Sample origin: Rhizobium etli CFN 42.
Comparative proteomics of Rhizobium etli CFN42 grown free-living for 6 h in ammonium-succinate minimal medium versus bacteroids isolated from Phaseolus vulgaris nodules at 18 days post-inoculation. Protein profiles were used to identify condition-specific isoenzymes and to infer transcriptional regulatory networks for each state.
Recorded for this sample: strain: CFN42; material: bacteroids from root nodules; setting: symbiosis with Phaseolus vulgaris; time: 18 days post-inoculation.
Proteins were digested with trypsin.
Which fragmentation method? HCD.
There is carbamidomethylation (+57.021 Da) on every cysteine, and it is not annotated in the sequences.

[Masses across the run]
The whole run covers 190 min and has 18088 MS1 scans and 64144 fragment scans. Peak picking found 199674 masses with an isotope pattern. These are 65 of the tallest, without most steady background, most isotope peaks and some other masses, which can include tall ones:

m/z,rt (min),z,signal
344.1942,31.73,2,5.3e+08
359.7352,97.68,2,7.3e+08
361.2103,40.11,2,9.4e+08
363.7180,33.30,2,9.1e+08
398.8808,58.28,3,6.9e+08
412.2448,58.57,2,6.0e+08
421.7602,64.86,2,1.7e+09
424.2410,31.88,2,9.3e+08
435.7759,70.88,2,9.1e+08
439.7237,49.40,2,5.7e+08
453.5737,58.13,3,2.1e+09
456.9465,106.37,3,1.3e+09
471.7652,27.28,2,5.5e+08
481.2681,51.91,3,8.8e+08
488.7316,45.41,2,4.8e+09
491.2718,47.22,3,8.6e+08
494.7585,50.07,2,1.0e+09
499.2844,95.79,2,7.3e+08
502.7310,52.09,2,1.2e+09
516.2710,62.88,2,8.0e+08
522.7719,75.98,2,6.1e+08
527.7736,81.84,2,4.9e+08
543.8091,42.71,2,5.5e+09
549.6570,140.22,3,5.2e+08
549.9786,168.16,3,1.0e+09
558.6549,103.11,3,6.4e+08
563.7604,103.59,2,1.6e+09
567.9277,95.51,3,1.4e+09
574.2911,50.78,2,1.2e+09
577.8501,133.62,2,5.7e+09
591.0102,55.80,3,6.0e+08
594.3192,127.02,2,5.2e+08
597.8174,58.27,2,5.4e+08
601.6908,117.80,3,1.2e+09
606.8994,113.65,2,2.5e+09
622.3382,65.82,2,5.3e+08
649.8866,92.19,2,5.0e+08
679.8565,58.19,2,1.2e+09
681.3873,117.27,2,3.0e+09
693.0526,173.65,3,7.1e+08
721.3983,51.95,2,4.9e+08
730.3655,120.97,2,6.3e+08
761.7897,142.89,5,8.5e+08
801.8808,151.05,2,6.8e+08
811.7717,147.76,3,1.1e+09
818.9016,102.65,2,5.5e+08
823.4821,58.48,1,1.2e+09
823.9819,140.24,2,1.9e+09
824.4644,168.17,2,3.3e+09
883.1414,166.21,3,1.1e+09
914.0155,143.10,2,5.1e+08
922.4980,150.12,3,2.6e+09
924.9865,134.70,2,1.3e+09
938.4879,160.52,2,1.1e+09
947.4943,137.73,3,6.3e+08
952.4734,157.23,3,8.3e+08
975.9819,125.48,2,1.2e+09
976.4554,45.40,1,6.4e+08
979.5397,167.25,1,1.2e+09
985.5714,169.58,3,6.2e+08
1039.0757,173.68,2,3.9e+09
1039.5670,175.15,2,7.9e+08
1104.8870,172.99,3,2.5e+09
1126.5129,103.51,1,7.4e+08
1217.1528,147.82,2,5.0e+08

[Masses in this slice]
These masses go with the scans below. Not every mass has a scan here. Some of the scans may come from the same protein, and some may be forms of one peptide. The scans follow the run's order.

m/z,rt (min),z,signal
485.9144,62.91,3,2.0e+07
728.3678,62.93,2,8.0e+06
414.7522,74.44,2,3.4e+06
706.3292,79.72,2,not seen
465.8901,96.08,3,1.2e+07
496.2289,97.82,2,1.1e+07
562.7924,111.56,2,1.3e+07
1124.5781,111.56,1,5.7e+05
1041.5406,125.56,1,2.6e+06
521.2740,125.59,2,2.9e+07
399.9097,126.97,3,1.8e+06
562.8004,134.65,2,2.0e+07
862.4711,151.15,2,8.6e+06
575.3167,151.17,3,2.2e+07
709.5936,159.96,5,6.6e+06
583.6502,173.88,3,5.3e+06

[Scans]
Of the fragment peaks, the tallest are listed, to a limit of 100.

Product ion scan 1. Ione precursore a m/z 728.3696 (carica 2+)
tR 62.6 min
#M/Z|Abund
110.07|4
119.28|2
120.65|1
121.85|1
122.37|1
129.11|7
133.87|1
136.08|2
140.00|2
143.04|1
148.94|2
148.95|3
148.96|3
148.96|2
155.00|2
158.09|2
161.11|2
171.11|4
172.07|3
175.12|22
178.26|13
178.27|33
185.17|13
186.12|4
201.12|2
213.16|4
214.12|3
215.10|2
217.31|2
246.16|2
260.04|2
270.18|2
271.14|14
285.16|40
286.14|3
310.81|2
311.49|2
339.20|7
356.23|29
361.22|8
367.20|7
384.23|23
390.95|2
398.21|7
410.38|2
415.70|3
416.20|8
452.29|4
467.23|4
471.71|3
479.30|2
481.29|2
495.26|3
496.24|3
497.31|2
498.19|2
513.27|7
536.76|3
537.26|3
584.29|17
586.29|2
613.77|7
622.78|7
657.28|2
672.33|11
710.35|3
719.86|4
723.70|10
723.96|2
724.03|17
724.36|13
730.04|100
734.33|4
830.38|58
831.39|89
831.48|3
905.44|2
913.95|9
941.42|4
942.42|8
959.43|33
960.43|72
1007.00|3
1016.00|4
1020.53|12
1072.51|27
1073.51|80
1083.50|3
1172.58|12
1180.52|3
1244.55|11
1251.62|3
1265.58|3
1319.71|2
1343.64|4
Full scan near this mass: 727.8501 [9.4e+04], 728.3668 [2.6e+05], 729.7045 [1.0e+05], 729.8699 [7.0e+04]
Top hit: IGNVIEPHEYER
Probability: 99%
Other contenders: none found
Fragment matches: [(110.07, "imm H"), (136.08, "imm Y"), (158.09, "y1-NH3"), (171.11, "b2"), (175.12, "y1"), (271.14, "internal GNV"), (285.16, "b3"), (356.23, "a4"), (367.20, "b4-NH3"), (384.23, "b4"), (415.70, "y6++"), (467.23, "y3"), (479.30, "b5-H2O"), (495.26, "b9++"), (497.31, "b5"), (536.76, "y8++"), (537.26, "y8++ 13C"), (586.29, "y9++"), (719.86, "prec-NH3++"), (830.38, "y6"), (941.42, "y7-H2O"), (959.43, "y7"), (1072.51, "y8")]

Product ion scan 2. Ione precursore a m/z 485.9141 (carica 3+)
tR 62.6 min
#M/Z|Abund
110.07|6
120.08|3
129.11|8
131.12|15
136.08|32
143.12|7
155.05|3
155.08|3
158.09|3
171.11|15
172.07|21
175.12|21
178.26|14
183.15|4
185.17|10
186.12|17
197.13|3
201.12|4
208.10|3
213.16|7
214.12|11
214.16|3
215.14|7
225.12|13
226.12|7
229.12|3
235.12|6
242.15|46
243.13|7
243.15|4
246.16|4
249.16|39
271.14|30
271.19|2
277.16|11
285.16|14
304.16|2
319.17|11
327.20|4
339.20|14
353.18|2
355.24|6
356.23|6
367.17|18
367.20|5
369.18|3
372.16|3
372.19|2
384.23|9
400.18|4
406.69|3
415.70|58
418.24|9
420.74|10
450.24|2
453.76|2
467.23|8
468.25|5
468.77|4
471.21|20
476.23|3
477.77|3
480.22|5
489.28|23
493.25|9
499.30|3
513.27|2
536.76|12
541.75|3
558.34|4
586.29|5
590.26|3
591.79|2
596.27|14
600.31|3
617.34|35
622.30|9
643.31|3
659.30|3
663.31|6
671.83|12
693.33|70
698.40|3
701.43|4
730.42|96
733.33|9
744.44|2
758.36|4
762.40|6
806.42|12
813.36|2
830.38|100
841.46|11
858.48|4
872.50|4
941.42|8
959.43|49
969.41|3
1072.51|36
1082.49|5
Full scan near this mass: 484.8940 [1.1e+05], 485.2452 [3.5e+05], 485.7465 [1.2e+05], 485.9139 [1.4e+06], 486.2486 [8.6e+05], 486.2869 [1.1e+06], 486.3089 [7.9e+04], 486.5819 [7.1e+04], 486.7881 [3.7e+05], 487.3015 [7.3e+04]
Same neutral mass as scan 1, at another charge and at about the same time. Shared peaks include scan 1's y1, y3, y6, y6++, y7, y8, y8++ and y9++.
Top hit: IGNVIEPHEYER
Probability: 99%
Other contenders: none found
Fragment matches: [(110.07, "imm H"), (136.08, "imm Y"), (143.12, "a2"), (158.09, "y1-NH3"), (171.11, "b2"), (175.12, "y1"), (271.14, "internal GNV"), (285.16, "b3"), (304.16, "y2"), (327.20, "internal NVI"), (356.23, "a4"), (367.17, "y5++"), (367.20, "b4-NH3"), (384.23, "b4"), (406.69, "y6-H2O++"), (415.70, "y6++"), (467.23, "y3"), (471.21, "y7-H2O++"), (480.22, "y7++"), (536.76, "y8++"), (586.29, "y9++"), (596.27, "y4"), (643.31, "y10++"), (663.31, "y11-NH3++"), (671.83, "y11++"), (733.33, "y5"), (813.36, "y6-NH3"), (830.38, "y6"), (941.42, "y7-H2O"), (959.43, "y7"), (1072.51, "y8")]
Probably mixed in: LQLQAVGSR/2 at m/z 486.29, with b2 242.15, y3 319.17, b3 355.24, y4 418.24, y5 489.28, y6 617.34, y7 730.42, y8 858.48

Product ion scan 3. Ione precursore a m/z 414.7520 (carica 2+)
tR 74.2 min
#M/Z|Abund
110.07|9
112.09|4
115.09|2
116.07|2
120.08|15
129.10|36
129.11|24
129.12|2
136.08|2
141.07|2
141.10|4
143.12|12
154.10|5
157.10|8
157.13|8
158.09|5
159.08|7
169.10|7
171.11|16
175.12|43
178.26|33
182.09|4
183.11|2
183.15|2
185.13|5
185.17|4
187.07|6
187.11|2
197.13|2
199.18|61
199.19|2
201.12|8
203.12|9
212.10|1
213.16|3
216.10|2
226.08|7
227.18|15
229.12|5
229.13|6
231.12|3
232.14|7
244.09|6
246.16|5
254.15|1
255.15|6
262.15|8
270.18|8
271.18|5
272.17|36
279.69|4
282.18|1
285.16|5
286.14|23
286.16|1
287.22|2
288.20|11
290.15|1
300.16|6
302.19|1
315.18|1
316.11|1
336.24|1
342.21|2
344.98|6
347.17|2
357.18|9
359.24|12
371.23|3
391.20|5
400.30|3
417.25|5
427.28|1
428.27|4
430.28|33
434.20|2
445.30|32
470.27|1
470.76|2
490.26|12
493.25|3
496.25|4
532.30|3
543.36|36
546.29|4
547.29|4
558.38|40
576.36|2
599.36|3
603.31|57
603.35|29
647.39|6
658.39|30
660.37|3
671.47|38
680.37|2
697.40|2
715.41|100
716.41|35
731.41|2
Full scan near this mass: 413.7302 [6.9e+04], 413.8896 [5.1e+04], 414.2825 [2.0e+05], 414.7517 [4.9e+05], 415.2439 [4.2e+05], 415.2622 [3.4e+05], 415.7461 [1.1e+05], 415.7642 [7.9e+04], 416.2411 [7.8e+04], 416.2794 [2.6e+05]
Top hit: IGDLAIAR
Probability: 99%
Other contenders: none found
Fragment matches: [(112.09, "imm R-NH3"), (143.12, "a2"), (158.09, "y1-NH3"), (171.11, "b2"), (175.12, "y1"), (229.13, "y2-NH3"), (246.16, "y2"), (286.14, "b3"), (300.16, "internal DLA"), (342.21, "y3-NH3"), (357.18, "internal GDLA"), (359.24, "y3"), (430.28, "y4"), (470.27, "b5"), (543.36, "y5"), (658.39, "y6"), (697.40, "y7-H2O"), (715.41, "y7")]

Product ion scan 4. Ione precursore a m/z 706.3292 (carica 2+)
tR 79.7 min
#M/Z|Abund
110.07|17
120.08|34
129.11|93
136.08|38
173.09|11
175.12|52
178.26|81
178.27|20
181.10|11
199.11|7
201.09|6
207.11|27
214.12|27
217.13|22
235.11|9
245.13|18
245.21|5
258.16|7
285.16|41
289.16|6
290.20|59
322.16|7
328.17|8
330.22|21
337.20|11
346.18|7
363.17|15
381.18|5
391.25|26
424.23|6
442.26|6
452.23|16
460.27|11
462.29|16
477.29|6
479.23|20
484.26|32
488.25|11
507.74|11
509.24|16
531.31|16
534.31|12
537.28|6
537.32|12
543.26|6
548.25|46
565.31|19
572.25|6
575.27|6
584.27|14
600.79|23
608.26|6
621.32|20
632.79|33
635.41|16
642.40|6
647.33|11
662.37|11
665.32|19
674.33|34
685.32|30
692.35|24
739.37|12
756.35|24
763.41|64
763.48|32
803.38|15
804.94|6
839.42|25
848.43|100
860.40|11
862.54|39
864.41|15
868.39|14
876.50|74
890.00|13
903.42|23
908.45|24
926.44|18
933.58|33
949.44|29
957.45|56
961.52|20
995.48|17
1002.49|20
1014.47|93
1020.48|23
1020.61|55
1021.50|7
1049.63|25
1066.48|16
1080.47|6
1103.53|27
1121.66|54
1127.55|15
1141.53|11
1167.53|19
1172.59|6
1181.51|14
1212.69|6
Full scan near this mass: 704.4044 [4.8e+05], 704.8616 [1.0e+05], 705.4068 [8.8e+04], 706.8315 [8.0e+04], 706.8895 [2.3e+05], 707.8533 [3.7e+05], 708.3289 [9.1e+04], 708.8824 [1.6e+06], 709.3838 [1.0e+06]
Top hit: FPTYFAHPEM(ox)R
Probability: 99%
Other contenders: none found
Fragment matches: [(110.07, "imm H"), (120.08, "imm F"), (136.08, "imm Y"), (175.12, "y1"), (217.13, "a2"), (245.13, "b2"), (258.16, "y2-CH4SO"), (322.16, "y2"), (328.17, "b3-H2O"), (346.18, "b3"), (484.26, "y4-CH4SO"), (509.24, "b4"), (548.25, "y4"), (575.27, "y9-H2O++"), (584.27, "y9++"), (600.79, "y10-CH4SO++"), (621.32, "y5-CH4SO"), (632.79, "y10++"), (674.33, "prec-CH4SO++"), (685.32, "y5"), (692.35, "y6-CH4SO"), (756.35, "y6"), (839.42, "y7-CH4SO"), (864.41, "b7"), (903.42, "y7"), (1002.49, "y8-CH4SO"), (1066.48, "y8"), (1103.53, "y9-CH4SO"), (1167.53, "y9")]

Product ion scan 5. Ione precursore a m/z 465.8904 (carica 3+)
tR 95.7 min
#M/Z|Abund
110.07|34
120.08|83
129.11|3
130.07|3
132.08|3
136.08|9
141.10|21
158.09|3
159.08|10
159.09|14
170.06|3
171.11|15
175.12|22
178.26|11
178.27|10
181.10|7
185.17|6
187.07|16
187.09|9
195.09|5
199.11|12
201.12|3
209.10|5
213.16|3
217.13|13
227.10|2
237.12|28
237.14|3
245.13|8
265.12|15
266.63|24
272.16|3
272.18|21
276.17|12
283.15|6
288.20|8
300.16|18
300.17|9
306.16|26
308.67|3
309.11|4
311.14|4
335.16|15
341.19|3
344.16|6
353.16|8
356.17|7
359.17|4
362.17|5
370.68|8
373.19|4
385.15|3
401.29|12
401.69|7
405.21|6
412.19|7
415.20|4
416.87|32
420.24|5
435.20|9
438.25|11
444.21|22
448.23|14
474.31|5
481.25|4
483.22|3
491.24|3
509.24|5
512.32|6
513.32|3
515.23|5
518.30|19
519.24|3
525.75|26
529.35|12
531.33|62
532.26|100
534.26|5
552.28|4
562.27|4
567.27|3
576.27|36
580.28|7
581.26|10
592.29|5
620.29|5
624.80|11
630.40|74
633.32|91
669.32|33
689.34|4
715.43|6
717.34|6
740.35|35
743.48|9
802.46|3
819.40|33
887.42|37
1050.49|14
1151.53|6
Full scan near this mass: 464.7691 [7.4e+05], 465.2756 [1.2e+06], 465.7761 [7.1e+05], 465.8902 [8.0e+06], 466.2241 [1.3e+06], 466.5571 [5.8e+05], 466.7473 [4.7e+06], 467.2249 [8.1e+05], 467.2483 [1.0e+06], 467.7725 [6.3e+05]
Relative to scan 4, the neutral mass is about 15.99 Da lighter. Shared peaks include that scan's b2, b4 and y1. Shifted by that mass: scan 4's y2 to 306.16, y4 to 532.26, y5 to 669.32, y6 to 740.35, y7 to 887.42.
Top hit: FPTYFAHPEMR
Probability: 99%
Other contenders: none found
Fragment matches: [(110.07, "imm H"), (120.08, "imm F"), (136.08, "imm Y"), (158.09, "y1-NH3"), (171.11, "internal PT-CO"), (175.12, "y1"), (181.10, "internal PT-H2O"), (199.11, "internal PT"), (209.10, "internal AH"), (217.13, "a2"), (227.10, "internal PE"), (237.12, "internal TY-CO"), (245.13, "b2"), (265.12, "internal TY"), (266.63, "y4++"), (283.15, "internal YF-CO"), (306.16, "y2"), (311.14, "internal YF"), (335.16, "y5++"), (344.16, "internal PTY-H2O"), (356.17, "internal FAH"), (362.17, "internal PTY"), (370.68, "y6++"), (412.19, "internal TYF"), (416.87, "y10+++"), (435.20, "y3"), (444.21, "y7++"), (481.25, "a4"), (483.22, "internal TYFA"), (509.24, "b4"), (515.23, "y4-NH3"), (519.24, "internal YFAH"), (525.75, "y8++"), (532.26, "y4"), (567.27, "y9-H2O++"), (576.27, "y9++"), (580.28, "internal PTYFA"), (624.80, "y10++"), (669.32, "y5"), (717.34, "internal PTYFAH"), (740.35, "y6"), (887.42, "y7"), (1050.49, "y8"), (1151.53, "y9")]
Probably mixed in: LWDIETR/2 at m/z 466.75, with y2 276.17, b2 300.17, y3 405.21, b3 415.20, y4 518.30, y5 633.32, y6 819.40

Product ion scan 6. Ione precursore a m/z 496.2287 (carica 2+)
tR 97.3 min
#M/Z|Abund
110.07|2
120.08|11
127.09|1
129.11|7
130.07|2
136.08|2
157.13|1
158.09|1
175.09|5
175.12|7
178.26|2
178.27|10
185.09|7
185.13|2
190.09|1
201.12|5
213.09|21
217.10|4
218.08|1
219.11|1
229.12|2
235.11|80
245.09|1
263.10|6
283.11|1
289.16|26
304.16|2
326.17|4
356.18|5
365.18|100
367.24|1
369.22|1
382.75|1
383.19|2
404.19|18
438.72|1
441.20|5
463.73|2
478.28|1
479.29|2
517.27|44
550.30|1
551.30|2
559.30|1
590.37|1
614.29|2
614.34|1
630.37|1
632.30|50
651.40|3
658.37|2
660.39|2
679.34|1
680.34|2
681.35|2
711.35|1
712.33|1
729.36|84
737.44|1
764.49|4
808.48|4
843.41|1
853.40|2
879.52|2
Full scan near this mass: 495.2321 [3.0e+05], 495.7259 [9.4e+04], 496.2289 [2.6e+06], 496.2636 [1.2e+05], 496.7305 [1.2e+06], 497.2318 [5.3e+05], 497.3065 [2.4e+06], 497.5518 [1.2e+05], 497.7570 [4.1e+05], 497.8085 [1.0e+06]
Top hit: DFPDLDGGR
Probability: 99%
Other contenders: none found
Fragment matches: [(120.08, "imm F"), (158.09, "y1-NH3"), (175.12, "y1"), (185.09, "internal PD-CO"), (201.12, "internal DL-CO"), (213.09, "internal PD"), (229.12, "internal DL"), (235.11, "a2"), (245.09, "b2-H2O"), (263.10, "b2"), (289.16, "y3"), (326.17, "internal PDL"), (356.18, "y7-H2O++"), (365.18, "y7++"), (404.19, "y4"), (438.72, "y8++"), (441.20, "internal PDLD"), (517.27, "y5"), (614.29, "y6-H2O"), (632.30, "y6"), (711.35, "y7-H2O"), (712.33, "y7-NH3"), (729.36, "y7")]

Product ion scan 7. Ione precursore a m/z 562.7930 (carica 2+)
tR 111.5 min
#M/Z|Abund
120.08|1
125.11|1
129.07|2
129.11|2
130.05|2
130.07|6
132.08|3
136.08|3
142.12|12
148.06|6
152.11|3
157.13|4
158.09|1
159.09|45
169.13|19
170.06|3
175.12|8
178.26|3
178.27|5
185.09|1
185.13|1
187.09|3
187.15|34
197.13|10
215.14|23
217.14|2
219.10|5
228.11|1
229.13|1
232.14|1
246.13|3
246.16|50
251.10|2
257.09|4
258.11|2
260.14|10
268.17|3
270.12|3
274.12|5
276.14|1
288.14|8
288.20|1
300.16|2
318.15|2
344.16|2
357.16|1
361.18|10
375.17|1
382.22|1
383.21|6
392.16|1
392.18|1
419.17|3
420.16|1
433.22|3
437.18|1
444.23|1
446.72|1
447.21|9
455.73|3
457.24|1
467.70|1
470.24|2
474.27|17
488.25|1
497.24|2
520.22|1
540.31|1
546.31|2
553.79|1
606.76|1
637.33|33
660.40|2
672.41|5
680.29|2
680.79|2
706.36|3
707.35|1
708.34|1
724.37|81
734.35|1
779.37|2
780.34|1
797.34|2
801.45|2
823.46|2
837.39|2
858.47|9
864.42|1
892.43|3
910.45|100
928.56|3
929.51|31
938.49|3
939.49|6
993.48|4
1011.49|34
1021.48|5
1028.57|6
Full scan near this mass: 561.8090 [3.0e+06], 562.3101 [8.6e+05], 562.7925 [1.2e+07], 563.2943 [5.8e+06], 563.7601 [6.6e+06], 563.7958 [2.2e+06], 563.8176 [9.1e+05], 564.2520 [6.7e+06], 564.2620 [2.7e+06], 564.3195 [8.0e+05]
Top hit: ITWSYIDAR
Probability: 99%
Other contenders: none found
Fragment matches: [(136.08, "imm Y"), (158.09, "y1-NH3"), (159.09, "imm W"), (175.12, "y1"), (187.15, "a2"), (197.13, "b2-H2O"), (215.14, "b2"), (229.13, "y2-NH3"), (246.13, "internal WS-CO"), (246.16, "y2"), (251.10, "internal SY"), (260.14, "internal TW-CO"), (270.12, "internal TW-H2O"), (274.12, "internal WS"), (288.14, "internal TW"), (300.16, "internal IDA"), (344.16, "y3-NH3"), (357.16, "internal TWS-H2O"), (361.18, "y3"), (375.17, "internal TWS"), (383.21, "b3-H2O"), (392.18, "internal YID"), (419.17, "internal WSY-H2O"), (437.18, "internal WSY"), (446.72, "y7-H2O++"), (447.21, "y7-NH3++"), (455.73, "y7++"), (457.24, "y4-NH3"), (470.24, "b4-H2O"), (474.27, "y4"), (488.25, "b4"), (497.24, "y8-H2O++"), (553.79, "prec-H2O++"), (637.33, "y5"), (706.36, "y6-H2O"), (724.37, "y6"), (892.43, "y7-H2O"), (910.45, "y7"), (993.48, "y8-H2O"), (1011.49, "y8")]

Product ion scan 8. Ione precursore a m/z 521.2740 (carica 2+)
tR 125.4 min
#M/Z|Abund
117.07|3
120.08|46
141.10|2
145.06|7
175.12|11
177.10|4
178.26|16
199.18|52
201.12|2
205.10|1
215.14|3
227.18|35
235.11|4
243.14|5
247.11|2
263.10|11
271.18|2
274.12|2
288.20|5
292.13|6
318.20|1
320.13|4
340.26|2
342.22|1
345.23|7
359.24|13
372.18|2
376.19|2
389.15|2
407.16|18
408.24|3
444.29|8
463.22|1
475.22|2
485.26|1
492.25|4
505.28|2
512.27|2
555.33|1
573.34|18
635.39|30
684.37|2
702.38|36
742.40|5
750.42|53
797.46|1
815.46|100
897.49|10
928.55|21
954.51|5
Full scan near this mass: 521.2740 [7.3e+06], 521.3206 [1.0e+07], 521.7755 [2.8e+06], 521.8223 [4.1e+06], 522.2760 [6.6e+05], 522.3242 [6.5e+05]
Top hit: SGFDIYALR
Probability: 99%
Other contenders: none found
Fragment matches: [(117.07, "a2"), (120.08, "imm F"), (145.06, "b2"), (175.12, "y1"), (271.18, "y2-NH3"), (274.12, "b3-H2O"), (288.20, "y2"), (292.13, "b3"), (318.20, "y5++"), (320.13, "internal GFD"), (342.22, "y3-NH3"), (359.24, "y3"), (376.19, "internal FDI"), (389.15, "b4-H2O"), (407.16, "b4"), (463.22, "internal DIYA"), (505.28, "y4-NH3"), (512.27, "prec-H2O++"), (635.39, "y5"), (750.42, "y6"), (897.49, "y7"), (954.51, "y8")]
Probably mixed in: ILLEEVGLR/2 at m/z 521.32, with b2 227.18, b3 340.26, y3 345.23, y4 444.29, y5 573.34, y6 702.38, y7 815.46, y8 928.55

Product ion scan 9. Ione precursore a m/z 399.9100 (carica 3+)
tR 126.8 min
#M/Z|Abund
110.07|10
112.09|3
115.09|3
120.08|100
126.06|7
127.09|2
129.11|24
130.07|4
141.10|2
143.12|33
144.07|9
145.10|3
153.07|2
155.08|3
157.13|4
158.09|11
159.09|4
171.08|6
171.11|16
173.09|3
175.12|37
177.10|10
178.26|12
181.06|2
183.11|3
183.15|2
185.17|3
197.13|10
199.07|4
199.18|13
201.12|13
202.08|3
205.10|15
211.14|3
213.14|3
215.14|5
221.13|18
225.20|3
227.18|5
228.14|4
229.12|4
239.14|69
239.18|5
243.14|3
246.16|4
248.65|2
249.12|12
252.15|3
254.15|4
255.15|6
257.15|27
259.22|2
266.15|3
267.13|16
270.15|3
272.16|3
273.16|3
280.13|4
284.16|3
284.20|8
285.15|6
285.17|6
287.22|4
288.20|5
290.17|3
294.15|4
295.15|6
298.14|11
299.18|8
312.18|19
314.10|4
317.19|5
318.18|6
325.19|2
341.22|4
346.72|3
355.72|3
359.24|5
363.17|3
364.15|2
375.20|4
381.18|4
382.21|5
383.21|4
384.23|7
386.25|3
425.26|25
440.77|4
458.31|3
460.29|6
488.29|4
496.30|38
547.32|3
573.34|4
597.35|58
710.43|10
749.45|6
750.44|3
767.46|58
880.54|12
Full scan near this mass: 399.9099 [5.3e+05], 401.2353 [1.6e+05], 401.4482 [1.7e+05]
Top hit: FGLLGLTAIHR
Probability: 99%
Other contenders: none found
Fragment matches: [(110.07, "imm H"), (112.09, "imm R-NH3"), (120.08, "imm F"), (143.12, "internal GL-CO"), (145.10, "internal TA-CO"), (155.08, "internal TA-H2O"), (158.09, "y1-NH3"), (171.11, "internal GL"), (173.09, "internal TA"), (175.12, "y1"), (177.10, "a2"), (197.13, "internal LT-H2O"), (199.18, "internal LL-CO"), (205.10, "b2"), (213.14, "y3++"), (215.14, "internal LT"), (227.18, "internal LL"), (248.65, "y4++"), (254.15, "internal GLT-H2O"), (272.16, "internal GLT"), (284.20, "internal GLL"), (290.17, "y5-H2O++"), (295.15, "y2-NH3"), (299.18, "y5++"), (312.18, "y2"), (318.18, "b3"), (341.22, "internal GLLG"), (346.72, "y6-H2O++"), (355.72, "y6++"), (384.23, "y7++"), (425.26, "y3"), (440.77, "y8++"), (460.29, "a5"), (488.29, "b5"), (496.30, "y4"), (597.35, "y5"), (710.43, "y6"), (749.45, "y7-H2O"), (767.46, "y7"), (880.54, "y8")]

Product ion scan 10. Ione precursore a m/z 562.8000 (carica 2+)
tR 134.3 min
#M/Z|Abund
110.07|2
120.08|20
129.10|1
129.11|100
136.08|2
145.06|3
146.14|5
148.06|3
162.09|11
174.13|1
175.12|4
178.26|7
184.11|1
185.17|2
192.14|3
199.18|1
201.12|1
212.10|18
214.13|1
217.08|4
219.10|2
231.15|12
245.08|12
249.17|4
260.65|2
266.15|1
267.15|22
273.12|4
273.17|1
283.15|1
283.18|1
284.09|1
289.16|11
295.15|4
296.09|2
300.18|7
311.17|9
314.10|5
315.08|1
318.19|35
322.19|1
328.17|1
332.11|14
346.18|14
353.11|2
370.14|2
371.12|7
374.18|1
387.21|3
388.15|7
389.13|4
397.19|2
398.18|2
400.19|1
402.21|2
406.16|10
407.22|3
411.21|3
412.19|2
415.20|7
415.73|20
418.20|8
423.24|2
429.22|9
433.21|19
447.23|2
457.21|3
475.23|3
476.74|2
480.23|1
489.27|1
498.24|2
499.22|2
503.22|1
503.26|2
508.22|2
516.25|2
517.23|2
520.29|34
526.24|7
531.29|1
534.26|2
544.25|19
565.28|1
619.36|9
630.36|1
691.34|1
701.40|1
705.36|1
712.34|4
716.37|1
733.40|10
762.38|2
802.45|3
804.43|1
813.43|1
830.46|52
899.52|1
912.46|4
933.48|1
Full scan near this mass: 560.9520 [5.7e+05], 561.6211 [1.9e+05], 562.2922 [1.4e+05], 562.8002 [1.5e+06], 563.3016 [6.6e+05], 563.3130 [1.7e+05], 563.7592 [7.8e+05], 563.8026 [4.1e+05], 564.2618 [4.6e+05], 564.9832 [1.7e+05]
Top hit: FFPNVPFTR
Probability: 99%
Other contenders: none found
Fragment matches: [(120.08, "imm F"), (175.12, "y1"), (260.65, "y4++"), (267.15, "a2"), (295.15, "b2"), (311.17, "internal PNV"), (407.22, "y7-NH3++"), (415.73, "y7++"), (423.24, "y3"), (489.27, "y8++"), (503.26, "y4-NH3"), (520.29, "y4"), (619.36, "y5"), (716.37, "y6-NH3"), (733.40, "y6"), (813.43, "y7-NH3"), (830.46, "y7")]

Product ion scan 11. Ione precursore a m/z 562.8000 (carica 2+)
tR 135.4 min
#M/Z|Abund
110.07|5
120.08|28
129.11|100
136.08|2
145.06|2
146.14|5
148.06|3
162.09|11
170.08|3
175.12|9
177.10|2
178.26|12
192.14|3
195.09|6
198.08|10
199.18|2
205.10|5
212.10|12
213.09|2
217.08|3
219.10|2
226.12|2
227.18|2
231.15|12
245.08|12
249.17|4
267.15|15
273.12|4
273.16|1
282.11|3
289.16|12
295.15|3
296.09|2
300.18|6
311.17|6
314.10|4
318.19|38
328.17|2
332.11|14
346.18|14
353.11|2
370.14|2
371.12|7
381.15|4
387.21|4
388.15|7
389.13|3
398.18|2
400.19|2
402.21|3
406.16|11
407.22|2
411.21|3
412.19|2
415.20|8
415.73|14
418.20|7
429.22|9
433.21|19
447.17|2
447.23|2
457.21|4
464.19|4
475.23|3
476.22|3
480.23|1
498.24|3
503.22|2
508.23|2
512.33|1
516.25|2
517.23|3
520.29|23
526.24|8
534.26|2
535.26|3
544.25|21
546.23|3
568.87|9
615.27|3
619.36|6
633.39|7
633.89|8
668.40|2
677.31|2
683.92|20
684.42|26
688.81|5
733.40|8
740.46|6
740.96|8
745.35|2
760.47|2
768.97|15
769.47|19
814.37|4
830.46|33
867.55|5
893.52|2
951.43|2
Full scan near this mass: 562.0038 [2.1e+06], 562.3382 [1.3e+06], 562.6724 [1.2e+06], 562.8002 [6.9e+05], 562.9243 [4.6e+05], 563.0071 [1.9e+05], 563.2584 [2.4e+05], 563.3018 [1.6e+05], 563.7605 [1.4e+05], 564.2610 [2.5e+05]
Same precursor as scan 10. Recurring here: that scan's b2, y1, y4, y5, y6, y7 and y7++.
Top hit: FFPNVPFTR
Probability: 98%
Other contenders: none found
Fragment matches: [(120.08, "imm F"), (175.12, "y1"), (267.15, "a2"), (295.15, "b2"), (407.22, "y7-NH3++"), (415.73, "y7++"), (520.29, "y4"), (619.36, "y5"), (733.40, "y6"), (830.46, "y7")]

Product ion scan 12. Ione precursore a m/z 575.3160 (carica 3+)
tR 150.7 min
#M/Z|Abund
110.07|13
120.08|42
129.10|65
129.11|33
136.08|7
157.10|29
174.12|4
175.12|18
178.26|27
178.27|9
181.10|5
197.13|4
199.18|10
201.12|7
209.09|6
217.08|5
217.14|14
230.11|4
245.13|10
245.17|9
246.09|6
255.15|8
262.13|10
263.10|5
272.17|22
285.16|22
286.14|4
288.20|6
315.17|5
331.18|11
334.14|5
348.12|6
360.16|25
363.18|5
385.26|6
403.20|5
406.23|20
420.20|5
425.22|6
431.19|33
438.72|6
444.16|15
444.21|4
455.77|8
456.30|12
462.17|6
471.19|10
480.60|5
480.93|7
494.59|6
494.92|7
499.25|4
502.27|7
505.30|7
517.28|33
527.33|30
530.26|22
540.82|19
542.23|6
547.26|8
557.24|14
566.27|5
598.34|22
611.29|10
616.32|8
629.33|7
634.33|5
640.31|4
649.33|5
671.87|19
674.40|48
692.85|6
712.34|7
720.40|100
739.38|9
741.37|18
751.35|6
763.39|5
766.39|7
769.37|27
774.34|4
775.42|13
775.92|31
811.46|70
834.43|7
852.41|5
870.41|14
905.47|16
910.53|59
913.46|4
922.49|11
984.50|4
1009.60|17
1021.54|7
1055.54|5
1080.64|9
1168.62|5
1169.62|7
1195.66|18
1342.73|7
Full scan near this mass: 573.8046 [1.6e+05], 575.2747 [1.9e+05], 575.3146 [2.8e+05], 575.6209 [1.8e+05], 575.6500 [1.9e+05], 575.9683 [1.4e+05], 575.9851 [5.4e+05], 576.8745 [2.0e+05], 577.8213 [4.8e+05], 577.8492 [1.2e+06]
Top hit: GVQPFDAVVHFAAIPR
Probability: 99%
Other contenders: none found
Fragment matches: [(110.07, "imm H"), (120.08, "imm F"), (129.10, "a2"), (157.10, "b2"), (175.12, "y1"), (217.14, "internal PF-CO"), (245.13, "internal PF"), (255.15, "y2-NH3"), (263.10, "internal FD"), (272.17, "y2"), (285.16, "b3"), (286.14, "internal DAV"), (334.14, "internal FDA"), (360.16, "internal PFD"), (385.26, "y3"), (406.23, "y7++"), (431.19, "internal PFDA"), (455.77, "y8++"), (456.30, "y4"), (480.60, "y13+++"), (480.93, "y13+++ 13C"), (505.30, "y9++"), (527.33, "y5"), (530.26, "internal PFDAV"), (540.82, "y10++"), (598.34, "y11++"), (629.33, "internal PFDAVV"), (671.87, "y12++"), (674.40, "y6"), (720.40, "y13++"), (775.42, "b15++"), (775.92, "y14-NH3++"), (811.46, "y7"), (910.53, "y8"), (1009.60, "y9"), (1080.64, "y10"), (1195.66, "y11"), (1342.73, "y12")]

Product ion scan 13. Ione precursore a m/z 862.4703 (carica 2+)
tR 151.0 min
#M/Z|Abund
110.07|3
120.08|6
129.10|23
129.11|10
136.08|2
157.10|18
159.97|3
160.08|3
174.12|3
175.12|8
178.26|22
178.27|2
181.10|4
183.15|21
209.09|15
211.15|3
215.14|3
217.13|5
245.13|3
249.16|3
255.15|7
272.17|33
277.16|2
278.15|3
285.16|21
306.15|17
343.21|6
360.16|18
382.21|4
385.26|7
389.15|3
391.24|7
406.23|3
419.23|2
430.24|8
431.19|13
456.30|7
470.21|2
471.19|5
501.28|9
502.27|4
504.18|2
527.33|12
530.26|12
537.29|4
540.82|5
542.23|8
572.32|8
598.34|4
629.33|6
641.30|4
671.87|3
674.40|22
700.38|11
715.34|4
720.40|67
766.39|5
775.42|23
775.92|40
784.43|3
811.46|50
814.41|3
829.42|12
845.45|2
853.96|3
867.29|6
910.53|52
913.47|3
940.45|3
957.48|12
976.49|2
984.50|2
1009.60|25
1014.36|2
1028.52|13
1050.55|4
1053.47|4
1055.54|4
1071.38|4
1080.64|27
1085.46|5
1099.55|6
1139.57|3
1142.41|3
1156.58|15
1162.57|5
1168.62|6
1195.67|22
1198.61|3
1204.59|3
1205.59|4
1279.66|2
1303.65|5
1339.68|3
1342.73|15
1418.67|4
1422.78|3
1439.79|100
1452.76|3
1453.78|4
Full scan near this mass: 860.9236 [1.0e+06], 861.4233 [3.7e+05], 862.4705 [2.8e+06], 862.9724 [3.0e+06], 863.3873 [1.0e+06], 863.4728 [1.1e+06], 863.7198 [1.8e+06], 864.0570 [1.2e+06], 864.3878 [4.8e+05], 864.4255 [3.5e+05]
Same neutral mass as scan 12, in a different charge state and at about the same time. Recurring here: that scan's y9, y10, y10++, y11, y11++, y12, y12++ and y13++.
Top hit: GVQPFDAVVHFAAIPR
Probability: 99%
Other contenders: none found
Fragment matches: [(110.07, "imm H"), (120.08, "imm F"), (129.10, "a2"), (157.10, "b2"), (175.12, "y1"), (183.15, "internal IP-CO"), (211.15, "internal IP"), (217.13, "internal PF-CO"), (245.13, "internal PF"), (255.15, "y2-NH3"), (272.17, "y2"), (285.16, "b3"), (360.16, "internal PFD"), (382.21, "b4"), (385.26, "y3"), (431.19, "internal PFDA"), (456.30, "y4"), (527.33, "y5"), (530.26, "internal PFDAV"), (540.82, "y10++"), (598.34, "y11++"), (629.33, "internal PFDAVV"), (671.87, "y12++"), (674.40, "y6"), (715.34, "b7"), (720.40, "y13++"), (775.42, "b15++"), (775.92, "y14-NH3++"), (784.43, "y14++"), (811.46, "y7"), (814.41, "b8"), (853.96, "prec-NH3++"), (910.53, "y8"), (1009.60, "y9"), (1050.55, "b10"), (1080.64, "y10"), (1195.67, "y11"), (1339.68, "b13"), (1342.73, "y12"), (1439.79, "y13"), (1452.76, "b14"), (1453.78, "b14 13C")]

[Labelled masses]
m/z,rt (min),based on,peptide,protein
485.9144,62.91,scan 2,IGNVIEPHEYER,Pprobable nucleoside-diphosphate-sugar epimerase protein (Q2K9N1)
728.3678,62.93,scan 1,IGNVIEPHEYER,Pprobable nucleoside-diphosphate-sugar epimerase protein (Q2K9N1)
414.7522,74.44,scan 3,IGDLAIAR,moaE
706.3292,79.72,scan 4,FPTYFAHPEM(ox)R,Pprobable nucleoside-diphosphate-sugar epimerase protein (Q2K9N1)
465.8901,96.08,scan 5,FPTYFAHPEMR,Pprobable nucleoside-diphosphate-sugar epimerase protein (Q2K9N1)
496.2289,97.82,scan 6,DFPDLDGGR,Pprobable nucleoside-diphosphate-sugar epimerase protein (Q2K9N1)
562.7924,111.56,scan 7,ITWSYIDAR,Pprobable nucleoside-diphosphate-sugar epimerase protein (Q2K9N1)
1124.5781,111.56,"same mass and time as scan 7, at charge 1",ITWSYIDAR,Pprobable nucleoside-diphosphate-sugar epimerase protein (Q2K9N1)
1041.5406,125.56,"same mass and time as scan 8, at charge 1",SGFDIYALR,Pprobable nucleoside-diphosphate-sugar epimerase protein (Q2K9N1)
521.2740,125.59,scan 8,SGFDIYALR,Pprobable nucleoside-diphosphate-sugar epimerase protein (Q2K9N1)
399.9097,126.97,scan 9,FGLLGLTAIHR,moaE
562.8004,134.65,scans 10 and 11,FFPNVPFTR,Pprobable nucleoside-diphosphate-sugar epimerase protein (Q2K9N1)
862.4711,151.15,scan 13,GVQPFDAVVHFAAIPR,Pprobable nucleoside-diphosphate-sugar epimerase protein (Q2K9N1)
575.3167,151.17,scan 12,GVQPFDAVVHFAAIPR,Pprobable nucleoside-diphosphate-sugar epimerase protein (Q2K9N1)
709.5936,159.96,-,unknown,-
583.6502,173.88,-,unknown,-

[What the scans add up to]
- Scans 1, 2, 4, 5, 6, 7, 8, 10, 11, 12 and 13: 7 peptides of Pprobable nucleoside-diphosphate-sugar epimerase protein (RHE_CH01659, Q2K9N1). These scans cover residues 64-88, 175-206, 209-217 and 257-265 of its 297 residues.
- Scans 3 and 9: 2 peptides of Molybdopterin synthase catalytic subunit (moaE, Q2KA57). These scans cover residues 66-84 of its 153 residues.